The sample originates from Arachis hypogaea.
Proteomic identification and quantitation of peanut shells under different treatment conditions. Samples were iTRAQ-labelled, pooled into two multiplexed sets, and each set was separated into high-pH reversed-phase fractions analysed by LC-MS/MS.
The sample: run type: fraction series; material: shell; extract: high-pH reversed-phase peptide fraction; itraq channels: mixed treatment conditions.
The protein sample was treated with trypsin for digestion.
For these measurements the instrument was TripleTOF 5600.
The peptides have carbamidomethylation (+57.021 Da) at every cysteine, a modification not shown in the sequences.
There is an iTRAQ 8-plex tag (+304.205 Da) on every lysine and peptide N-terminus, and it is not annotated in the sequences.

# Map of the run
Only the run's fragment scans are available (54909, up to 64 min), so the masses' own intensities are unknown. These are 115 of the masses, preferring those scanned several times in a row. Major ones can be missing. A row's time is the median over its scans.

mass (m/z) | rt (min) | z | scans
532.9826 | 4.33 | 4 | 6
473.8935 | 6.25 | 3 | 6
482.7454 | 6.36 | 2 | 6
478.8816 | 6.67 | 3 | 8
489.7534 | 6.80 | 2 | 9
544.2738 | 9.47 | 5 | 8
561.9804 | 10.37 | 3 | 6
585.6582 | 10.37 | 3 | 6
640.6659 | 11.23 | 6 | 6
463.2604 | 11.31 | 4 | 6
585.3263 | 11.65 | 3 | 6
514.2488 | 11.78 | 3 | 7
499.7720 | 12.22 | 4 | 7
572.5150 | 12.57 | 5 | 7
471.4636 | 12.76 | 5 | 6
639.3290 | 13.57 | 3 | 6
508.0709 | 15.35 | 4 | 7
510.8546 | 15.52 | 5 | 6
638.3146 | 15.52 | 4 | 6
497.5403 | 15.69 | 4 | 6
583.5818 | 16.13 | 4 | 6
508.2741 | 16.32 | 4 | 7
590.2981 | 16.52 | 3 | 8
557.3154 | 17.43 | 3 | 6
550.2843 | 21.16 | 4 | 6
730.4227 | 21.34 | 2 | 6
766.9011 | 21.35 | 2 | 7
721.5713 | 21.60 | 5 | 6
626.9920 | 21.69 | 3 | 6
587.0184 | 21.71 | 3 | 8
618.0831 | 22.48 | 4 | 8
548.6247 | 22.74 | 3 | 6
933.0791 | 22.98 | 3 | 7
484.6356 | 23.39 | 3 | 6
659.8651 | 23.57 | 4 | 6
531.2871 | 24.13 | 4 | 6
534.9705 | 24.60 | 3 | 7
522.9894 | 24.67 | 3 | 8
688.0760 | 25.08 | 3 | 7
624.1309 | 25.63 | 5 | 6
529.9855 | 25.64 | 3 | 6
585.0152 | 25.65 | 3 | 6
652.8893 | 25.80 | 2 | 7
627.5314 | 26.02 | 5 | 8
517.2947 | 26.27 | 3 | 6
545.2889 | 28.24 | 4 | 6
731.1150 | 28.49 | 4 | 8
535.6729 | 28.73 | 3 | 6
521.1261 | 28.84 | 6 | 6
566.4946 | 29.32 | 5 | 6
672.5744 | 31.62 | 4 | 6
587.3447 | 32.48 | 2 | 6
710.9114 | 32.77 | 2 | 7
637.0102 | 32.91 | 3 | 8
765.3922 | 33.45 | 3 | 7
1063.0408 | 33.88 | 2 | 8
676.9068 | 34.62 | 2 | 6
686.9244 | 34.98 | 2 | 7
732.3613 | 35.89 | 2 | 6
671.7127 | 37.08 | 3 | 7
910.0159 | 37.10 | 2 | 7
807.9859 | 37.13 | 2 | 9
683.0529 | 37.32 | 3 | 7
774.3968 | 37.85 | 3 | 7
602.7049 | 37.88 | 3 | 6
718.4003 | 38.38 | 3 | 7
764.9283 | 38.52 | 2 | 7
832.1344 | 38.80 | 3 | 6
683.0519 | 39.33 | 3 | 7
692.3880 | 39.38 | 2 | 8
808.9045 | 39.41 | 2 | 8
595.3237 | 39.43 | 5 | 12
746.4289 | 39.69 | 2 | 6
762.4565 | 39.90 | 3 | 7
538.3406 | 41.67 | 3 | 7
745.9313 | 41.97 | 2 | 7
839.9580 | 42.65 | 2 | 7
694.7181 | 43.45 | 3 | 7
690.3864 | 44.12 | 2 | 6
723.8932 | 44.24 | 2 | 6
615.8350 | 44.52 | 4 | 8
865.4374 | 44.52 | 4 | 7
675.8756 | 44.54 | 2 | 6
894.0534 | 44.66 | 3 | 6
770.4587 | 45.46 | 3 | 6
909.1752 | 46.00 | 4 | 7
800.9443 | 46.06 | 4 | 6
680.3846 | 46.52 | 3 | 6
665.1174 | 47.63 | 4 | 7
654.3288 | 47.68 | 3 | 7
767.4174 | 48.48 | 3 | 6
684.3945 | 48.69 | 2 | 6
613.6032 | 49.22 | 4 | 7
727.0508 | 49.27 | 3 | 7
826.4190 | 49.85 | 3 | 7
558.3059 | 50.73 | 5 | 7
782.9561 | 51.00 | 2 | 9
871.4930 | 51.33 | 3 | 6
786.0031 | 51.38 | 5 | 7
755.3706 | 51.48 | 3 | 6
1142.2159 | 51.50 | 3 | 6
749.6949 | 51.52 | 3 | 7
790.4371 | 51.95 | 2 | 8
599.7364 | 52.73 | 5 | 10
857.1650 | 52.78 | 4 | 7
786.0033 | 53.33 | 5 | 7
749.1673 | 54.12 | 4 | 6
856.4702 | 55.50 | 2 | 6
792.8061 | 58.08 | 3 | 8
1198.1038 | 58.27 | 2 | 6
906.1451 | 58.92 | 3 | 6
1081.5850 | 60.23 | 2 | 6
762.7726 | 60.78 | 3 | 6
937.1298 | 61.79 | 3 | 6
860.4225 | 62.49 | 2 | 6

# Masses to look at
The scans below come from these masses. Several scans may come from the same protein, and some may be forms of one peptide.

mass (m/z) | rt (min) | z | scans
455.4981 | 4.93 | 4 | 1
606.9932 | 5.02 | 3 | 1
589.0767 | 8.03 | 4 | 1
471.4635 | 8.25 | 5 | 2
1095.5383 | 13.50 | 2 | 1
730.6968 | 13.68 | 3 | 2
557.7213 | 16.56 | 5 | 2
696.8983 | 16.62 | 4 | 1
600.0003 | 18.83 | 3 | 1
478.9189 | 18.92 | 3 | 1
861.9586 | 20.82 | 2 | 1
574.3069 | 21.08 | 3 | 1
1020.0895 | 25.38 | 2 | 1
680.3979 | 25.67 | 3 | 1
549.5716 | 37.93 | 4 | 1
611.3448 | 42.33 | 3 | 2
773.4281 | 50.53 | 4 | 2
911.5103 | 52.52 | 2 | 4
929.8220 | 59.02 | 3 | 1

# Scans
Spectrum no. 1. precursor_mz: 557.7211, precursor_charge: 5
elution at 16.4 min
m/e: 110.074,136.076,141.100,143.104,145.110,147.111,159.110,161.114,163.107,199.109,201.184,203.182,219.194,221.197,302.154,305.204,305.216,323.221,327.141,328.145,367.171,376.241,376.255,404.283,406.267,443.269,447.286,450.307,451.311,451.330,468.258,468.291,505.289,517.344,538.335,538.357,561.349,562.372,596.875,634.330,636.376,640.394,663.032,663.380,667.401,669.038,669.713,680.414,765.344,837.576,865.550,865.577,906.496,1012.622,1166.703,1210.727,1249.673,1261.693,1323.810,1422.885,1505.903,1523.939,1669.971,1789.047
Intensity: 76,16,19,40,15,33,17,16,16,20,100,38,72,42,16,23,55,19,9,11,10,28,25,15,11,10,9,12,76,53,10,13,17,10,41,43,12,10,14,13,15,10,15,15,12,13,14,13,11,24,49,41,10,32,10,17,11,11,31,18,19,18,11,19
What it could be:
  AGKFPTLVTHQESLESK (0.99)
What each peak is:
immonium H 110.074
int(THQ) 367.171
b(1) 376.255
y(1) 451.311
y(2) 538.357
b(6)-H2O²⁺ 596.875
y(3) 667.401
b(13)³⁺ 669.038
a(3) 837.576
b(3) 865.577
b(4) 1012.622
b(6) 1210.727
y(8) 1261.693
b(7) 1323.810
b(8) 1422.885
b(9)-H2O 1505.903
b(9) 1523.939
b(11) 1789.047

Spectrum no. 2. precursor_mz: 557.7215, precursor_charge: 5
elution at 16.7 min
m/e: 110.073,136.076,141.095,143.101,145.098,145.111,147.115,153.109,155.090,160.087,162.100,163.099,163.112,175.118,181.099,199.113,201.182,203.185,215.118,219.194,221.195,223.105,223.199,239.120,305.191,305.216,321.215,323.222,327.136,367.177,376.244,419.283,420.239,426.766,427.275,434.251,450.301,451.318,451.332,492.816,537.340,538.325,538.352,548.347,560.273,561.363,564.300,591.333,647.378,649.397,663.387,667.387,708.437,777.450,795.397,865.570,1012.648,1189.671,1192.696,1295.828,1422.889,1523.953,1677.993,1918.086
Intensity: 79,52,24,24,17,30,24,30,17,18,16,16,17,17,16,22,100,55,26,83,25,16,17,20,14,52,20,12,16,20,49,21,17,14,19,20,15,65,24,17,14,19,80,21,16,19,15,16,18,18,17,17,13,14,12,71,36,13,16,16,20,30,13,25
Same precursor as scan 1 and at about the same time. Recurring here: scan 1's b(3), b(8), b(9), y(1), y(2) and y(3).
What it could be:
  AGKFPTLVTHQESLESK (0.99)
What each peak is:
immonium H 110.073
b(1) 376.244
y(5)²⁺ 434.251
y(1) 451.318
y(2) 538.352
y(3) 667.387
b(3) 865.570
b(4) 1012.648
b(8) 1422.889
b(9) 1523.953
b(12) 1918.086

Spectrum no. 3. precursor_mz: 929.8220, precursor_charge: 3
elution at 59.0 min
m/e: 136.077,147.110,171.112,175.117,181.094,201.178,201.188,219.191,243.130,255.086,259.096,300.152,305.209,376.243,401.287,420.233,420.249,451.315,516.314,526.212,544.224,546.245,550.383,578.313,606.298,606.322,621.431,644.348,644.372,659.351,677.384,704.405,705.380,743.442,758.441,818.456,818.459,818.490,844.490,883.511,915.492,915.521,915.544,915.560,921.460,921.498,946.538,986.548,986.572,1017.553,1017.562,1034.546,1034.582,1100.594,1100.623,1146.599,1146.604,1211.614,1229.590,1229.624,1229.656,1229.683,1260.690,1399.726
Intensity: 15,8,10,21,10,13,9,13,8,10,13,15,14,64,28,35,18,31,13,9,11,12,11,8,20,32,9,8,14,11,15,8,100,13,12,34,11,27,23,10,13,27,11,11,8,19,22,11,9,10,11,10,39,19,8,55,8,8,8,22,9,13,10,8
What it could be:
  DWVIQAELEGIENAATVQDLIR (0.99)
What each peak is:
int(GI) 171.112
y(1) 175.117
int(LEG) 300.152
y(3) 401.287
b(1) 420.233
y(4) 516.314
a(2) 578.313
b(2) 606.322
y(5) 644.372
a(3) 677.384
b(3) 705.380
y(6) 743.442
b(4) 818.459
y(7) 844.490
y(8) 915.521
y(17)²⁺ 921.498
b(5) 946.538
y(9) 986.572
b(6) 1017.562
y(10) 1100.594
b(7) 1146.604
y(11)-H2O 1211.614
y(11) 1229.656
y(13) 1399.726

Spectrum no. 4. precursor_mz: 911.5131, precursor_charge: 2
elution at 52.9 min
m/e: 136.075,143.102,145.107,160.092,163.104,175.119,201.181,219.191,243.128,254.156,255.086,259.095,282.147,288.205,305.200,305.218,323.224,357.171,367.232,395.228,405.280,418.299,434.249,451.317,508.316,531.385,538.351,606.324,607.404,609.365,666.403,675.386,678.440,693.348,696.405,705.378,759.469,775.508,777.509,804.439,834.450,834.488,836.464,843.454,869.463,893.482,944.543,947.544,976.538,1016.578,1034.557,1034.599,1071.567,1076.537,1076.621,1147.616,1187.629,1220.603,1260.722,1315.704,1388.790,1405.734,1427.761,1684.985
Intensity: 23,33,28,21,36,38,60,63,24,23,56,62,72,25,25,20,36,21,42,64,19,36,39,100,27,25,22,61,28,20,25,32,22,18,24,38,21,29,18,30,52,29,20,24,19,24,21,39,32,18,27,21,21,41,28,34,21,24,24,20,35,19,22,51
What it could be:
  EQLLGMSLGLISTR (0.90)
What each peak is:
y(1) 175.119
b(1) 434.249
b(3) 675.386
y(7) 759.469
b(6) 976.538
y(10) 1034.557
y(12) 1260.722
y(13) 1388.790

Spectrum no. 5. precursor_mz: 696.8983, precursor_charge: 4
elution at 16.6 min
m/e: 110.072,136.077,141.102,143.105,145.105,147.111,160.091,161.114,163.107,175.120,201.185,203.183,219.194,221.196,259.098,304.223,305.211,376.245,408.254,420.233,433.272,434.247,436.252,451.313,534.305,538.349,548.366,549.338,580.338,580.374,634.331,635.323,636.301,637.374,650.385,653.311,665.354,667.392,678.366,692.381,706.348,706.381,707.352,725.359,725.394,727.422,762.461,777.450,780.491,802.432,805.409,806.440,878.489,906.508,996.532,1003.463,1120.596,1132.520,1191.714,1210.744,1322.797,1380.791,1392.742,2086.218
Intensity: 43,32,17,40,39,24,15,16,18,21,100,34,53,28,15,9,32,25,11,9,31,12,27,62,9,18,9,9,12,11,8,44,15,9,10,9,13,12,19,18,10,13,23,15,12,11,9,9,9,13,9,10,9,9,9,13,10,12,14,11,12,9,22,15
Same neutral mass as scan 1, at another charge and at about the same time. Shared peaks include scan 1's b(6), y(1), y(2) and y(3).
What it could be:
  AGKFPTLVTHQESLESK (0.98)
What each peak is:
immonium H 110.072
intact tag 305.211
b(1) 376.245
b(2) 433.272
y(1) 451.313
y(2) 538.349
y(3) 667.392
b(9)²⁺ 762.461
y(4) 780.491
y(13)-NH3²⁺ 878.489
y(6) 996.532
b(6) 1210.744

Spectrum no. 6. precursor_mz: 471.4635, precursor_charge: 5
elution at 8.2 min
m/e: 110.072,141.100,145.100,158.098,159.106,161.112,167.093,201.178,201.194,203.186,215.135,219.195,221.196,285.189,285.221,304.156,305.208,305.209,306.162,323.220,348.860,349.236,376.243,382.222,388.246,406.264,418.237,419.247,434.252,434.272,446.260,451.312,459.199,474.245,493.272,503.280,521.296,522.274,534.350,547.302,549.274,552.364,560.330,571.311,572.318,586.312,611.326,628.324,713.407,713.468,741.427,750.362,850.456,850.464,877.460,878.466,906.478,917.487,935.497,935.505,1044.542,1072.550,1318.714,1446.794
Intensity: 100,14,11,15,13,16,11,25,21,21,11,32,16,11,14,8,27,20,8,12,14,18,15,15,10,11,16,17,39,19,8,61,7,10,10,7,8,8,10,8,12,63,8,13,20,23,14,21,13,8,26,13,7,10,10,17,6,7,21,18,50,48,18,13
What it could be:
  EHGIHGHVFAGAGNITK (0.99)
What each peak is:
immonium H 110.072
int(IT) 215.135
intact tag 305.209
a(1) 406.264
b(1) 434.252
y(1) 451.312
y(2)-H2O 534.350
y(2) 552.364
b(2) 571.311
b(8)²⁺ 586.312
b(3) 628.324
b(4) 741.427
b(5) 878.466
b(6)-H2O 917.487
b(6) 935.497
b(7) 1072.550
b(9) 1318.714

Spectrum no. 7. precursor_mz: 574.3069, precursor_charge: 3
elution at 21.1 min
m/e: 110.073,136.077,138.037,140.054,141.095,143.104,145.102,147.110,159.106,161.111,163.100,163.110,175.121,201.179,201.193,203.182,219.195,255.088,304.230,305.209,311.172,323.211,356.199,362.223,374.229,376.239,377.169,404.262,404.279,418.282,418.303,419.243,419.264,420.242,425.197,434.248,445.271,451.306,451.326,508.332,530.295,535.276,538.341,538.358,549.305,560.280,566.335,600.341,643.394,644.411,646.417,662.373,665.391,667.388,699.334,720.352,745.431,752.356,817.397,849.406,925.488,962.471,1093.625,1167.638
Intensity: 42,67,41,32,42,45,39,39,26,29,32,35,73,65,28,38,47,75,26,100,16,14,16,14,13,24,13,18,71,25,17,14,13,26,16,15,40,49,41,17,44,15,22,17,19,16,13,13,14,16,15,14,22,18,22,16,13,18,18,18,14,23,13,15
What it could be:
  VFNNGNQLNQIR (0.50)
What each peak is:
y(1) 175.121
b(1) 404.279
y(4) 530.295
y(5) 643.394
b(3) 665.391
y(8)-NH3 925.488

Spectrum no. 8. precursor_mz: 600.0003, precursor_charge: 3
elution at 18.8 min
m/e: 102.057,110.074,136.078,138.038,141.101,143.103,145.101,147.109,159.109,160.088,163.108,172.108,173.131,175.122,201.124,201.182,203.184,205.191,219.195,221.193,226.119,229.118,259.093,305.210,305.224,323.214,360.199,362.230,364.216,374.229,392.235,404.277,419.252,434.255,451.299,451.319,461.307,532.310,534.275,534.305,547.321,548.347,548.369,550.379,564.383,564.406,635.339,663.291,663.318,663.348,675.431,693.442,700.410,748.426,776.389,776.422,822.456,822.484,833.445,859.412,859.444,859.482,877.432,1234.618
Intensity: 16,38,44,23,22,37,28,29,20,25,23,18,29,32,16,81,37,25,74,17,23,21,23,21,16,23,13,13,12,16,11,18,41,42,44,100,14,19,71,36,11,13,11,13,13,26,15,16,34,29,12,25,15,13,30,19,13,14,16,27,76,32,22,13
What it could be:
  NDELTVEELK (0.99)
What each peak is:
intact tag 305.210
b(1) 419.252
y(1) 451.319
b(2) 534.275
y(2) 564.406
a(3) 635.339
b(3) 663.318
y(3)-H2O 675.431
y(3) 693.442
b(4) 776.422
y(4) 822.484
b(5)-H2O 859.444
b(8) 1234.618

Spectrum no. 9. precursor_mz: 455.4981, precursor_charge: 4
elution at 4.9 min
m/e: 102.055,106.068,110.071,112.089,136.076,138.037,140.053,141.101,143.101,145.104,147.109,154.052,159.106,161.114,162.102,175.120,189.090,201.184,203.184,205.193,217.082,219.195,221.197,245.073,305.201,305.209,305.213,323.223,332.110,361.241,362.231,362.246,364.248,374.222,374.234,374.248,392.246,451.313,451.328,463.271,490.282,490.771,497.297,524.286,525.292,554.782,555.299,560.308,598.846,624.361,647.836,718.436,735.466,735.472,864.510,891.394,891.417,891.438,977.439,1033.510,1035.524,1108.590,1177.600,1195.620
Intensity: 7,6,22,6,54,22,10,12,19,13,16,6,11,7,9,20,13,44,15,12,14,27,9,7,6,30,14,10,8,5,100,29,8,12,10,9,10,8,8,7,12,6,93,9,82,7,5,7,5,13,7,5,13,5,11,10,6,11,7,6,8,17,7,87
What it could be:
  GYVSEDEAGKR (0.99)
What each peak is:
immonium E 102.055
immonium Y 136.076
y(1) 175.120
int(SE) 217.082
int(ED) 245.073
intact tag 305.209
b(1) 362.231
y(6)²⁺ 490.282
a(2) 497.297
b(2) 525.292
b(3) 624.361
y(9)²⁺ 647.836
y(4)-NH3 718.436
y(4) 735.472
y(5) 864.510
y(7) 1108.590
y(8)-H2O 1177.600
y(8) 1195.620

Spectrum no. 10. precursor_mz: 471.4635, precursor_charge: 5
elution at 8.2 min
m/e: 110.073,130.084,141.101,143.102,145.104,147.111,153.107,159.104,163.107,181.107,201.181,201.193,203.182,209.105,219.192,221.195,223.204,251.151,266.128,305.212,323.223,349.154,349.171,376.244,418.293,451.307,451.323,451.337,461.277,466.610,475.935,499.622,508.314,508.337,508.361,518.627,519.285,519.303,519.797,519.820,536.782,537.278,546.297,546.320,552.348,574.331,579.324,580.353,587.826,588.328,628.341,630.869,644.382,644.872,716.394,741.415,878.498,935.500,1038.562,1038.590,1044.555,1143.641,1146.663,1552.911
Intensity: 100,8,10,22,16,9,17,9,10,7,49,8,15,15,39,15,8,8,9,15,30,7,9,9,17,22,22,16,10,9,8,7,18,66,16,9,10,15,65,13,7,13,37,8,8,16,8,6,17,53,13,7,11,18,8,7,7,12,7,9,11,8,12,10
The same precursor as scan 6 and at about the same time. Shared peaks include scan 6's b(4), b(6) and y(1).
What it could be:
  EHGIHGHVFAGAGNITK (0.90)
What each peak is:
immonium H 110.073
intact tag 305.212
y(1) 451.323
b(7)²⁺ 536.782
b(3) 628.341
b(4) 741.415
b(6) 935.500

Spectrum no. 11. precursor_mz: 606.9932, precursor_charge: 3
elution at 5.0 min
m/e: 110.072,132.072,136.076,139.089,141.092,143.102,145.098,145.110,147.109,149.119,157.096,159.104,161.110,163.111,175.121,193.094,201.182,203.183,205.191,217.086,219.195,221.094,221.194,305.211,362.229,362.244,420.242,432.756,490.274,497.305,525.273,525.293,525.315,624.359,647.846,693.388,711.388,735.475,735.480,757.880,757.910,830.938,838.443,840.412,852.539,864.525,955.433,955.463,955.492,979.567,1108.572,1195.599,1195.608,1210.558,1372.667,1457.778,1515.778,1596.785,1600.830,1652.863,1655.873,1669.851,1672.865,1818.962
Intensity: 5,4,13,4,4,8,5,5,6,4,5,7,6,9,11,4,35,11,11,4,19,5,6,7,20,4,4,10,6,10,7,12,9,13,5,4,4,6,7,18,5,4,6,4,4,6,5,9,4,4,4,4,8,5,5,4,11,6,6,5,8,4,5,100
Same neutral mass as scan 9, at another charge and at about the same time. The peaks in common include that scan's b(3), y(1), y(4), y(5), y(6)²⁺, y(7), y(8) and y(9)²⁺.
What it could be:
  GYVSEDEAGKR (0.99)
What each peak is:
immonium Y 136.076
y(1) 175.121
intact tag 305.211
b(1) 362.229
y(5)²⁺ 432.756
y(6)²⁺ 490.274
a(2) 497.305
b(2) 525.293
b(3) 624.359
y(9)²⁺ 647.846
b(4)-H2O 693.388
b(4) 711.388
y(4) 735.480
y(5) 864.525
b(6) 955.463
y(7) 1108.572
y(8) 1195.608
y(10) 1457.778
parent 1818.962

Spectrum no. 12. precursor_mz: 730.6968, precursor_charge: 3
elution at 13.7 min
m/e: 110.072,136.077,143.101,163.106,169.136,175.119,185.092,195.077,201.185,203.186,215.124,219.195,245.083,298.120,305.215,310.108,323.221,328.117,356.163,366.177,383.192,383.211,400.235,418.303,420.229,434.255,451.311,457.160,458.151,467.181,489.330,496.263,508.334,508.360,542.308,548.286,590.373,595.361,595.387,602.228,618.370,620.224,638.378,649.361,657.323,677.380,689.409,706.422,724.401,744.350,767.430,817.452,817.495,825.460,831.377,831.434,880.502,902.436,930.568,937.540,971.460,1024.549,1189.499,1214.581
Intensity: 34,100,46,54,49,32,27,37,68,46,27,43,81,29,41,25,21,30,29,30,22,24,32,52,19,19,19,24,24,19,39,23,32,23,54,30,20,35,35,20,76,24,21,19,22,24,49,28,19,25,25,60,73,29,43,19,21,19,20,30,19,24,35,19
What it could be:
  IAEAQIAGDN(deam)ASSDAAPQR (0.90)
What each peak is:
y(1) 175.119
y(3)-NH3 383.211
y(3) 400.235
b(1) 418.303
b(2) 489.330
y(5) 542.308
a(3) 590.373
b(3) 618.370
y(6) 657.323
b(4) 689.409
y(7) 744.350
y(9) 902.436
b(6) 930.568
y(12) 1189.499

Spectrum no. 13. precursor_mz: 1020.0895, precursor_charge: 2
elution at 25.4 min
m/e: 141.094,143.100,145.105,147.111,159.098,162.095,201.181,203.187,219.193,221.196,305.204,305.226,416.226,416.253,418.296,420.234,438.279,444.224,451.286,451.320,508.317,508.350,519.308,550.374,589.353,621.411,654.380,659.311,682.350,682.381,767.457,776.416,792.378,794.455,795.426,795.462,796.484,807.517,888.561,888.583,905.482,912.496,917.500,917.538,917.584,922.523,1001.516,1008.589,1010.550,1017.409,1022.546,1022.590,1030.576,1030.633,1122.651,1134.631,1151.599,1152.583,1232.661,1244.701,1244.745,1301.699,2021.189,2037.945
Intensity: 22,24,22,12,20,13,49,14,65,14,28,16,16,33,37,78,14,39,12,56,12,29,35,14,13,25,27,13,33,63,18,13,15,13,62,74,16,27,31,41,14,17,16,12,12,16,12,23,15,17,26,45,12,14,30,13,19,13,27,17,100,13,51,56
What it could be:
  IGNNTIISDSVIGK (0.90)
What each peak is:
b(1) 418.296
y(1) 451.320
b(3) 589.353
y(3) 621.411
y(5) 807.517
b(6) 917.538
b(7) 1030.633
y(8) 1122.651
b(9) 1232.661
b(10)-H2O 1301.699

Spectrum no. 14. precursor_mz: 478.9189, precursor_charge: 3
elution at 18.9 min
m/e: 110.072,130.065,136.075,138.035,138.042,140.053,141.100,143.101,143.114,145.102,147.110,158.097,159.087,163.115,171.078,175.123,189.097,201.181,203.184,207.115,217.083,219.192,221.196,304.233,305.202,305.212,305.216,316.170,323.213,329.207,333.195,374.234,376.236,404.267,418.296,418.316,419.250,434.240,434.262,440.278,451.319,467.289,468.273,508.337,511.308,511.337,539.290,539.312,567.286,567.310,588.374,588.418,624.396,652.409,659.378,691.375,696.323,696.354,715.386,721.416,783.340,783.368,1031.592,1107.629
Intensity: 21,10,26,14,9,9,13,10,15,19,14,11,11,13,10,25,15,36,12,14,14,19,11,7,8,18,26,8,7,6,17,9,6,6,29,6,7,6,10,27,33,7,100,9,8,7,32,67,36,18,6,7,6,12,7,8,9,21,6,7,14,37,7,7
What it could be:
  YALSESFSAR (0.95)
What each peak is:
immonium Y 136.075
intact tag 305.212
a(1) 440.278
b(1) 468.273
b(2) 539.312
y(5) 567.286
a(3) 624.396
b(3) 652.409
y(6) 696.323
b(4)-H2O 721.416
y(7) 783.368

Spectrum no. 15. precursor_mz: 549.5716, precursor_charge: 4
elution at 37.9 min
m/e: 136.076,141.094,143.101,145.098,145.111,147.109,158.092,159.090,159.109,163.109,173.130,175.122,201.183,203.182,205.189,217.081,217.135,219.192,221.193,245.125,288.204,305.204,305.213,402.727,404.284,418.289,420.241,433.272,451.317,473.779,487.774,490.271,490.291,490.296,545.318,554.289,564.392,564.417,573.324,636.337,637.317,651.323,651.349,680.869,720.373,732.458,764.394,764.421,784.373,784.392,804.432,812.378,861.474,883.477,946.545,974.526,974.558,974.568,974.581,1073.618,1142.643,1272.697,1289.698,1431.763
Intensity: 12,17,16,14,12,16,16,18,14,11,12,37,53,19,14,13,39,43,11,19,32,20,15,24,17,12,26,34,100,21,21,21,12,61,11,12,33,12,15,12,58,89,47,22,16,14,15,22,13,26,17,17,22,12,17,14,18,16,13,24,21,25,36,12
What it could be:
  IRDN(deam)GLVSEAASLLK (0.98)
What each peak is:
intact tag 305.213
b(4)²⁺ 402.727
b(1) 418.289
y(1) 451.317
b(6)²⁺ 487.774
parent-NH3⁴⁺ 545.318
y(2) 564.392
b(9)-H2O²⁺ 636.337
b(10)²⁺ 680.869
b(4) 804.432
b(5) 861.474
b(6) 974.558
b(7) 1073.618
b(8)-H2O 1142.643
b(9)-NH3 1272.697
b(9) 1289.698
b(11) 1431.763

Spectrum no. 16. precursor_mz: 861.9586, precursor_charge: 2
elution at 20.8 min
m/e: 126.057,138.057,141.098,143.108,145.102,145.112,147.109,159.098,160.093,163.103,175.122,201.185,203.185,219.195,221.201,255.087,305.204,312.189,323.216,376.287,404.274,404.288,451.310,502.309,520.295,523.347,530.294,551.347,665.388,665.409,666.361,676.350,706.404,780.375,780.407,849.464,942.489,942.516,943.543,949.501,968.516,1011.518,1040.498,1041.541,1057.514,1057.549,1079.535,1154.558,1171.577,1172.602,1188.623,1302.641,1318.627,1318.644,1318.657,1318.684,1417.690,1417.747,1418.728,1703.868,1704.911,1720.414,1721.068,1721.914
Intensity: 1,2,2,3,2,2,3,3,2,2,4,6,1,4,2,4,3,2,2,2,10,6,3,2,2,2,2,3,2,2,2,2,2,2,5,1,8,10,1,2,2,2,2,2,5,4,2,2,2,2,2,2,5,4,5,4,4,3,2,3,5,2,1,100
What it could be:
  VFNN(deam)GNQLNQIR selected as M+1 (0.25)
What each peak is:
y(1) 175.122
a(1) 376.287
b(1) 404.288
a(2) 523.347
y(4) 530.294
b(2) 551.347
b(3) 665.388
b(4) 780.407
y(8) 942.516
y(9)-NH3 1040.498
y(9) 1057.549
b(7) 1079.535
y(10)-NH3 1154.558
y(10) 1171.577
y(11) 1318.644
b(10)-NH3 1417.690
parent 1721.914

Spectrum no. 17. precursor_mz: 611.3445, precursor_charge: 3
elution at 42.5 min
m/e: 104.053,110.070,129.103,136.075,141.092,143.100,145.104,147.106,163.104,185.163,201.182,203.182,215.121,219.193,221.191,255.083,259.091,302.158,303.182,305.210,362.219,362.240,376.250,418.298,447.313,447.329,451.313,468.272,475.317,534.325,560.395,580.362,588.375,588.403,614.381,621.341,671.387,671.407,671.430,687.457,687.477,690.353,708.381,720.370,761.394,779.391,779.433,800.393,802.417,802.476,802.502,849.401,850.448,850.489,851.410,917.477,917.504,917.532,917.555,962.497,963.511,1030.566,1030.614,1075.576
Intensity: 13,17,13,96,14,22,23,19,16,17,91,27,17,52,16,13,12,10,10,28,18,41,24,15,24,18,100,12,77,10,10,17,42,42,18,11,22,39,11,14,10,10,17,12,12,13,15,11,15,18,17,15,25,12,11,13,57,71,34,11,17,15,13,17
What it could be:
  GLLVDDIMGYK (0.99)
What each peak is:
immonium M 104.053
immonium Y 136.075
b(1) 362.240
a(2) 447.329
y(1) 451.313
b(2) 475.317
b(3) 588.403
y(2) 614.381
y(3) 671.407
b(4) 687.477
b(5) 802.502
b(6) 917.532
y(6) 1030.566
b(7) 1030.614

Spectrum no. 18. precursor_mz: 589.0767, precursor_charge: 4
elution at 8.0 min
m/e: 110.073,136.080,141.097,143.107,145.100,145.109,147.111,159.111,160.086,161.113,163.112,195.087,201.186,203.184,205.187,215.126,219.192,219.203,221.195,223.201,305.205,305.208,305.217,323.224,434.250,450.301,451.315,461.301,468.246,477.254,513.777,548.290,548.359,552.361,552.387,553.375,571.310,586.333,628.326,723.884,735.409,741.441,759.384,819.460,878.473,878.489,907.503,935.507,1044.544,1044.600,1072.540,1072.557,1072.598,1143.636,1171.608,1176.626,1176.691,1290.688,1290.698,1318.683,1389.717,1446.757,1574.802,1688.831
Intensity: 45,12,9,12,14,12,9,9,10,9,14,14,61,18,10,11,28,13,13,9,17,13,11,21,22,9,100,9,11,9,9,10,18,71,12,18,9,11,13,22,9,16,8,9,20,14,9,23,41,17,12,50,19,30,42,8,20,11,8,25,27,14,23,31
The same neutral mass as scan 6, at another charge and at about the same time. Shared peaks include that scan's b(1), b(2), b(3), b(5), b(6), b(7), y(1) and y(2).
What it could be:
  EHGIHGHVFAGAGNITK (0.99)
What each peak is:
immonium H 110.073
int(HG) 195.087
intact tag 305.208
b(1) 434.250
y(1) 451.315
b(6)²⁺ 468.246
y(2) 552.361
b(2) 571.310
b(3) 628.326
b(11)²⁺ 723.884
b(12)²⁺ 759.384
b(5) 878.473
a(6) 907.503
b(6) 935.507
b(7) 1072.557
b(8) 1171.608
a(9) 1290.688
b(9) 1318.683
b(10) 1389.717
b(11) 1446.757
b(13) 1574.802
b(14) 1688.831

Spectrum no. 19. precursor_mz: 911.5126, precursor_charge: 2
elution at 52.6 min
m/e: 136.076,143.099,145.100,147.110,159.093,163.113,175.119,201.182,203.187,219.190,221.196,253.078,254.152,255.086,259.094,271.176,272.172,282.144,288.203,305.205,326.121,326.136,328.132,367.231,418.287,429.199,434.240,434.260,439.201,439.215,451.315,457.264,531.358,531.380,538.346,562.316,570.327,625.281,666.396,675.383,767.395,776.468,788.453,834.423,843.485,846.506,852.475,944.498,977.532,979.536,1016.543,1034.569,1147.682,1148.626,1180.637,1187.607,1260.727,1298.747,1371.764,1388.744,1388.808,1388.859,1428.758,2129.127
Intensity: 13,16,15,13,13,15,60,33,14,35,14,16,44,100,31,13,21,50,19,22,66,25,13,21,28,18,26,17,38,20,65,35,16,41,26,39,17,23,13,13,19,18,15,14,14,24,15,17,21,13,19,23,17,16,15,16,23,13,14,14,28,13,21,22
The same precursor as scan 4 and at about the same time. Recurring here: that scan's b(1), y(1), y(10), y(12) and y(13).
What it could be:
  EQLLGMSLGLISTR (0.90)
What each peak is:
y(1) 175.119
b(1) 434.260
b(2) 562.316
y(8) 846.506
y(9) 977.532
y(10)-H2O 1016.543
y(10) 1034.569
y(12) 1260.727
y(13)-NH3 1371.764
y(13) 1388.808

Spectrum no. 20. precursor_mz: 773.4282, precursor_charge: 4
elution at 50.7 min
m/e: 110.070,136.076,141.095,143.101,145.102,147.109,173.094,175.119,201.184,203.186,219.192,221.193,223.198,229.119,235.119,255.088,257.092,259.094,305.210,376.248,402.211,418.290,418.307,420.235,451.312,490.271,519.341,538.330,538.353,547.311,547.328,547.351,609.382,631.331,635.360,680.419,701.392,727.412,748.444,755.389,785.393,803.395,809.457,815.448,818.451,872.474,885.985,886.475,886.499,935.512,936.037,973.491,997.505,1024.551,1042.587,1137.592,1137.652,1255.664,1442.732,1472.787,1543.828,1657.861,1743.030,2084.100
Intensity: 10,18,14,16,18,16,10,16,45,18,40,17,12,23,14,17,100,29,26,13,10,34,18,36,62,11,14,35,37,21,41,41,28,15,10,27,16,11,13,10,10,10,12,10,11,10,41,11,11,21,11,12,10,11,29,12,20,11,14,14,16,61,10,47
What it could be:
  LEPGPPELPHTANIVVDVVEAASK (0.99)
What each peak is:
immonium H 110.070
intact tag 305.210
b(1) 418.290
y(1) 451.312
a(2) 519.341
y(2) 538.353
b(2) 547.328
y(3) 609.382
y(4) 680.419
y(5) 809.457
b(14)²⁺ 885.985
b(15)²⁺ 935.512
b(7) 1024.551
b(8) 1137.652
b(11) 1472.787
b(12) 1543.828
b(13) 1657.861
b(17) 2084.100

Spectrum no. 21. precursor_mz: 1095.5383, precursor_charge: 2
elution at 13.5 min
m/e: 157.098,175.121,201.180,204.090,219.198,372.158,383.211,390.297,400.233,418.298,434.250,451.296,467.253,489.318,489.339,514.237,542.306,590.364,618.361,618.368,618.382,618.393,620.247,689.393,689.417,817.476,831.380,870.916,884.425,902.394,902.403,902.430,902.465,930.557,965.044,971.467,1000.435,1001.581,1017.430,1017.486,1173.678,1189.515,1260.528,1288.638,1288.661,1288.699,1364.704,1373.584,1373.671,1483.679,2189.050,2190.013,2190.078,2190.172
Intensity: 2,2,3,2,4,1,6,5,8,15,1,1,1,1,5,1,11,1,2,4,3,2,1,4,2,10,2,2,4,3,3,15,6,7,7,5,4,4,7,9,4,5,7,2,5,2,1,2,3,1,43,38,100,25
The same neutral mass as scan 12, at another charge and at about the same time. The peaks in common include that scan's b(3), b(4), b(6), y(1), y(3), y(5), y(9) and y(12).
What it could be:
  IAEAQIAGDN(deam)ASSDAAPQR (0.99)
What each peak is:
y(1) 175.121
y(3)-NH3 383.211
a(1) 390.297
y(3) 400.233
b(1) 418.298
b(2) 489.339
y(5) 542.306
b(3) 618.382
b(4) 689.417
b(5) 817.476
y(8) 831.380
y(9)-H2O 884.425
y(9) 902.430
b(6) 930.557
y(10)-NH3 1000.435
b(7) 1001.581
y(12) 1189.515
y(13) 1260.528
b(10) 1288.661
y(15)-H2O 1483.679

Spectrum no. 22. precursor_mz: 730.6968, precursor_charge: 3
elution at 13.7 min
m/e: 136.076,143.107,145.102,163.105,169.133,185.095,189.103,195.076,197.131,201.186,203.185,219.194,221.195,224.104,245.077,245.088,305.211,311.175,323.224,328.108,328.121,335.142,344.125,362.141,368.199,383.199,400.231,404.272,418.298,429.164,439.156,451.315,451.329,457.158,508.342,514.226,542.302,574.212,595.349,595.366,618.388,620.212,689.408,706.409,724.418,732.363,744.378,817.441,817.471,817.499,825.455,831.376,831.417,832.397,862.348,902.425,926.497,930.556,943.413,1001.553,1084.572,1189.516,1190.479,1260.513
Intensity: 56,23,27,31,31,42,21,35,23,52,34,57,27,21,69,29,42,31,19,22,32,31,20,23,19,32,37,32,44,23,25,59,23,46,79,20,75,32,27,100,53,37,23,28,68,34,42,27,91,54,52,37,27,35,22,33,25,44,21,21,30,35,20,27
The same precursor as scan 12 and at about the same time. Recurring here: scan 12's b(1), b(4), b(6), y(3), y(5), y(9) and y(12).
What it could be:
  IAEAQIAGDN(deam)ASSDAAPQR (0.90)
  IAEAQIAGDNASSDAAPQR selected as M+1 (0.05)
What each peak is under the best match:
intact tag 305.211
y(3)-NH3 383.199
y(3) 400.231
b(1) 418.298
y(5) 542.302
b(3) 618.388
b(4) 689.408
y(7) 744.378
b(5) 817.471
y(9) 902.425
b(6) 930.556
y(12) 1189.516

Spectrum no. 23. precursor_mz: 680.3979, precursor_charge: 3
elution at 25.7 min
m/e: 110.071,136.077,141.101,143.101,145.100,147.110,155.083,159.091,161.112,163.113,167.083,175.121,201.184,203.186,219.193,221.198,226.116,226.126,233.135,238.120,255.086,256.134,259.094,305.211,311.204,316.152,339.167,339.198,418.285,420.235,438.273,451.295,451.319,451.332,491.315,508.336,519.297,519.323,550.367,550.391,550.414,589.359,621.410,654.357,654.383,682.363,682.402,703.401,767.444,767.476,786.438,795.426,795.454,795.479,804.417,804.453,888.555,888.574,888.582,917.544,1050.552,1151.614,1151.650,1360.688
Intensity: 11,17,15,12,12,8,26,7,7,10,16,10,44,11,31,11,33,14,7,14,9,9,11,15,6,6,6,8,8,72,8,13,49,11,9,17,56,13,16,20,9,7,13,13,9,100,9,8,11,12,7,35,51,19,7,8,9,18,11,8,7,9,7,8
Same neutral mass as scan 13, in a different charge state and at about the same time. Recurring here: scan 13's b(3), b(6) and y(1).
What it could be:
  IGNNTIISDSVIGK (0.90)
What each peak is:
intact tag 305.211
y(1) 451.319
y(2)-NH3 491.315
y(2) 508.336
b(3) 589.359
b(4) 703.401
b(5)-H2O 786.438
b(5) 804.453
b(6) 917.544

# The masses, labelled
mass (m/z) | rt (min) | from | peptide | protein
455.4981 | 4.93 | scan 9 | GYVSEDEAGKR | NADPH-protochlorophyllide oxidoreductase (A0A445BZ81)
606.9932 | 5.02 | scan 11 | GYVSEDEAGKR | NADPH-protochlorophyllide oxidoreductase (A0A445BZ81)
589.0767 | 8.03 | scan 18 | EHGIHGHVFAGAGNITK | Bacterial surface antigen (D15) domain-containing protein (A0A444X284)
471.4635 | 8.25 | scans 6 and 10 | EHGIHGHVFAGAGNITK | Bacterial surface antigen (D15) domain-containing protein (A0A444X284)
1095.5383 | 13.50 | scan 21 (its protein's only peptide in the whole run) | IAEAQIAGDN(deam)ASSDAAPQR | Transmembrane protein (A0A444YCL1) (rests on one peptide)
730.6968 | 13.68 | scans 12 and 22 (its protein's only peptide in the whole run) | IAEAQIAGDN(deam)ASSDAAPQR | Transmembrane protein (A0A444YCL1) (rests on one peptide)
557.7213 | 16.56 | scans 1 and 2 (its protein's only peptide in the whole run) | AGKFPTLVTHQESLESK | 60S ribosomal protein L10a (A0A445EBM0) (rests on one peptide)
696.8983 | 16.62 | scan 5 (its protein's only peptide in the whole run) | AGKFPTLVTHQESLESK | 60S ribosomal protein L10a (A0A445EBM0) (rests on one peptide)
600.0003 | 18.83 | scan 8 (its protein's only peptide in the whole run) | NDELTVEELK | anthranilate synthase (A0A444ZST1) (rests on one peptide)
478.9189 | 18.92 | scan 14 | YALSESFSAR | 2-hydroxyacyl-CoA lyase (A0A444YYV3)
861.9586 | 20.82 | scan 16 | VFNN(deam)GNQLNQIR selected as M+1 (only a guess) | 2-hydroxyacyl-CoA lyase (A0A444YYV3), if the peptide is right
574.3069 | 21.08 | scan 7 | VFNNGNQLNQIR (only a guess) | 2-hydroxyacyl-CoA lyase (A0A444YYV3), if the peptide is right
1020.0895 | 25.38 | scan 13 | IGNNTIISDSVIGK | Translation initiation factor eIF2B subunit epsilon (A0A445CNQ1)
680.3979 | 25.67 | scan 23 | IGNNTIISDSVIGK | Translation initiation factor eIF2B subunit epsilon (A0A445CNQ1)
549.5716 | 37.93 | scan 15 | IRDN(deam)GLVSEAASLLK | 2-hydroxyacyl-CoA lyase (A0A444YYV3)
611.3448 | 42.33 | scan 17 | GLLVDDIMGYK | Translation initiation factor eIF2B subunit epsilon (A0A445CNQ1)
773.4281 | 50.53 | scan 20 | LEPGPPELPHTANIVVDVVEAASK | Bacterial surface antigen (D15) domain-containing protein (A0A444X284)
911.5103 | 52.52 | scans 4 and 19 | EQLLGMSLGLISTR | Bacterial surface antigen (D15) domain-containing protein (A0A444X284)
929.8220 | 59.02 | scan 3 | DWVIQAELEGIENAATVQDLIR | Bacterial surface antigen (D15) domain-containing protein (A0A444X284)

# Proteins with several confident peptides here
- Scans 3, 4, 6, 10, 18, 19 and 20: 4 peptides of Bacterial surface antigen (D15) domain-containing protein (Ahy_B10g102509, A0A444X284). These scans cover residues 96-117, 139-162, 245-258 and 455-471 of its 534 residues.
- Scans 13, 17 and 23: 2 peptides of Translation initiation factor eIF2B subunit epsilon (Ahy_A06g027457, A0A445CNQ1). These scans cover residues 274-284 and 364-377 of its 750 residues.
- Scans 14 and 15: 2 peptides of 2-hydroxyacyl-CoA lyase (Ahy_B05g074426, A0A444YYV3). These scans cover residues 198-212 and 537-546 of its 570 residues. Scans 7 and 16 may belong here too.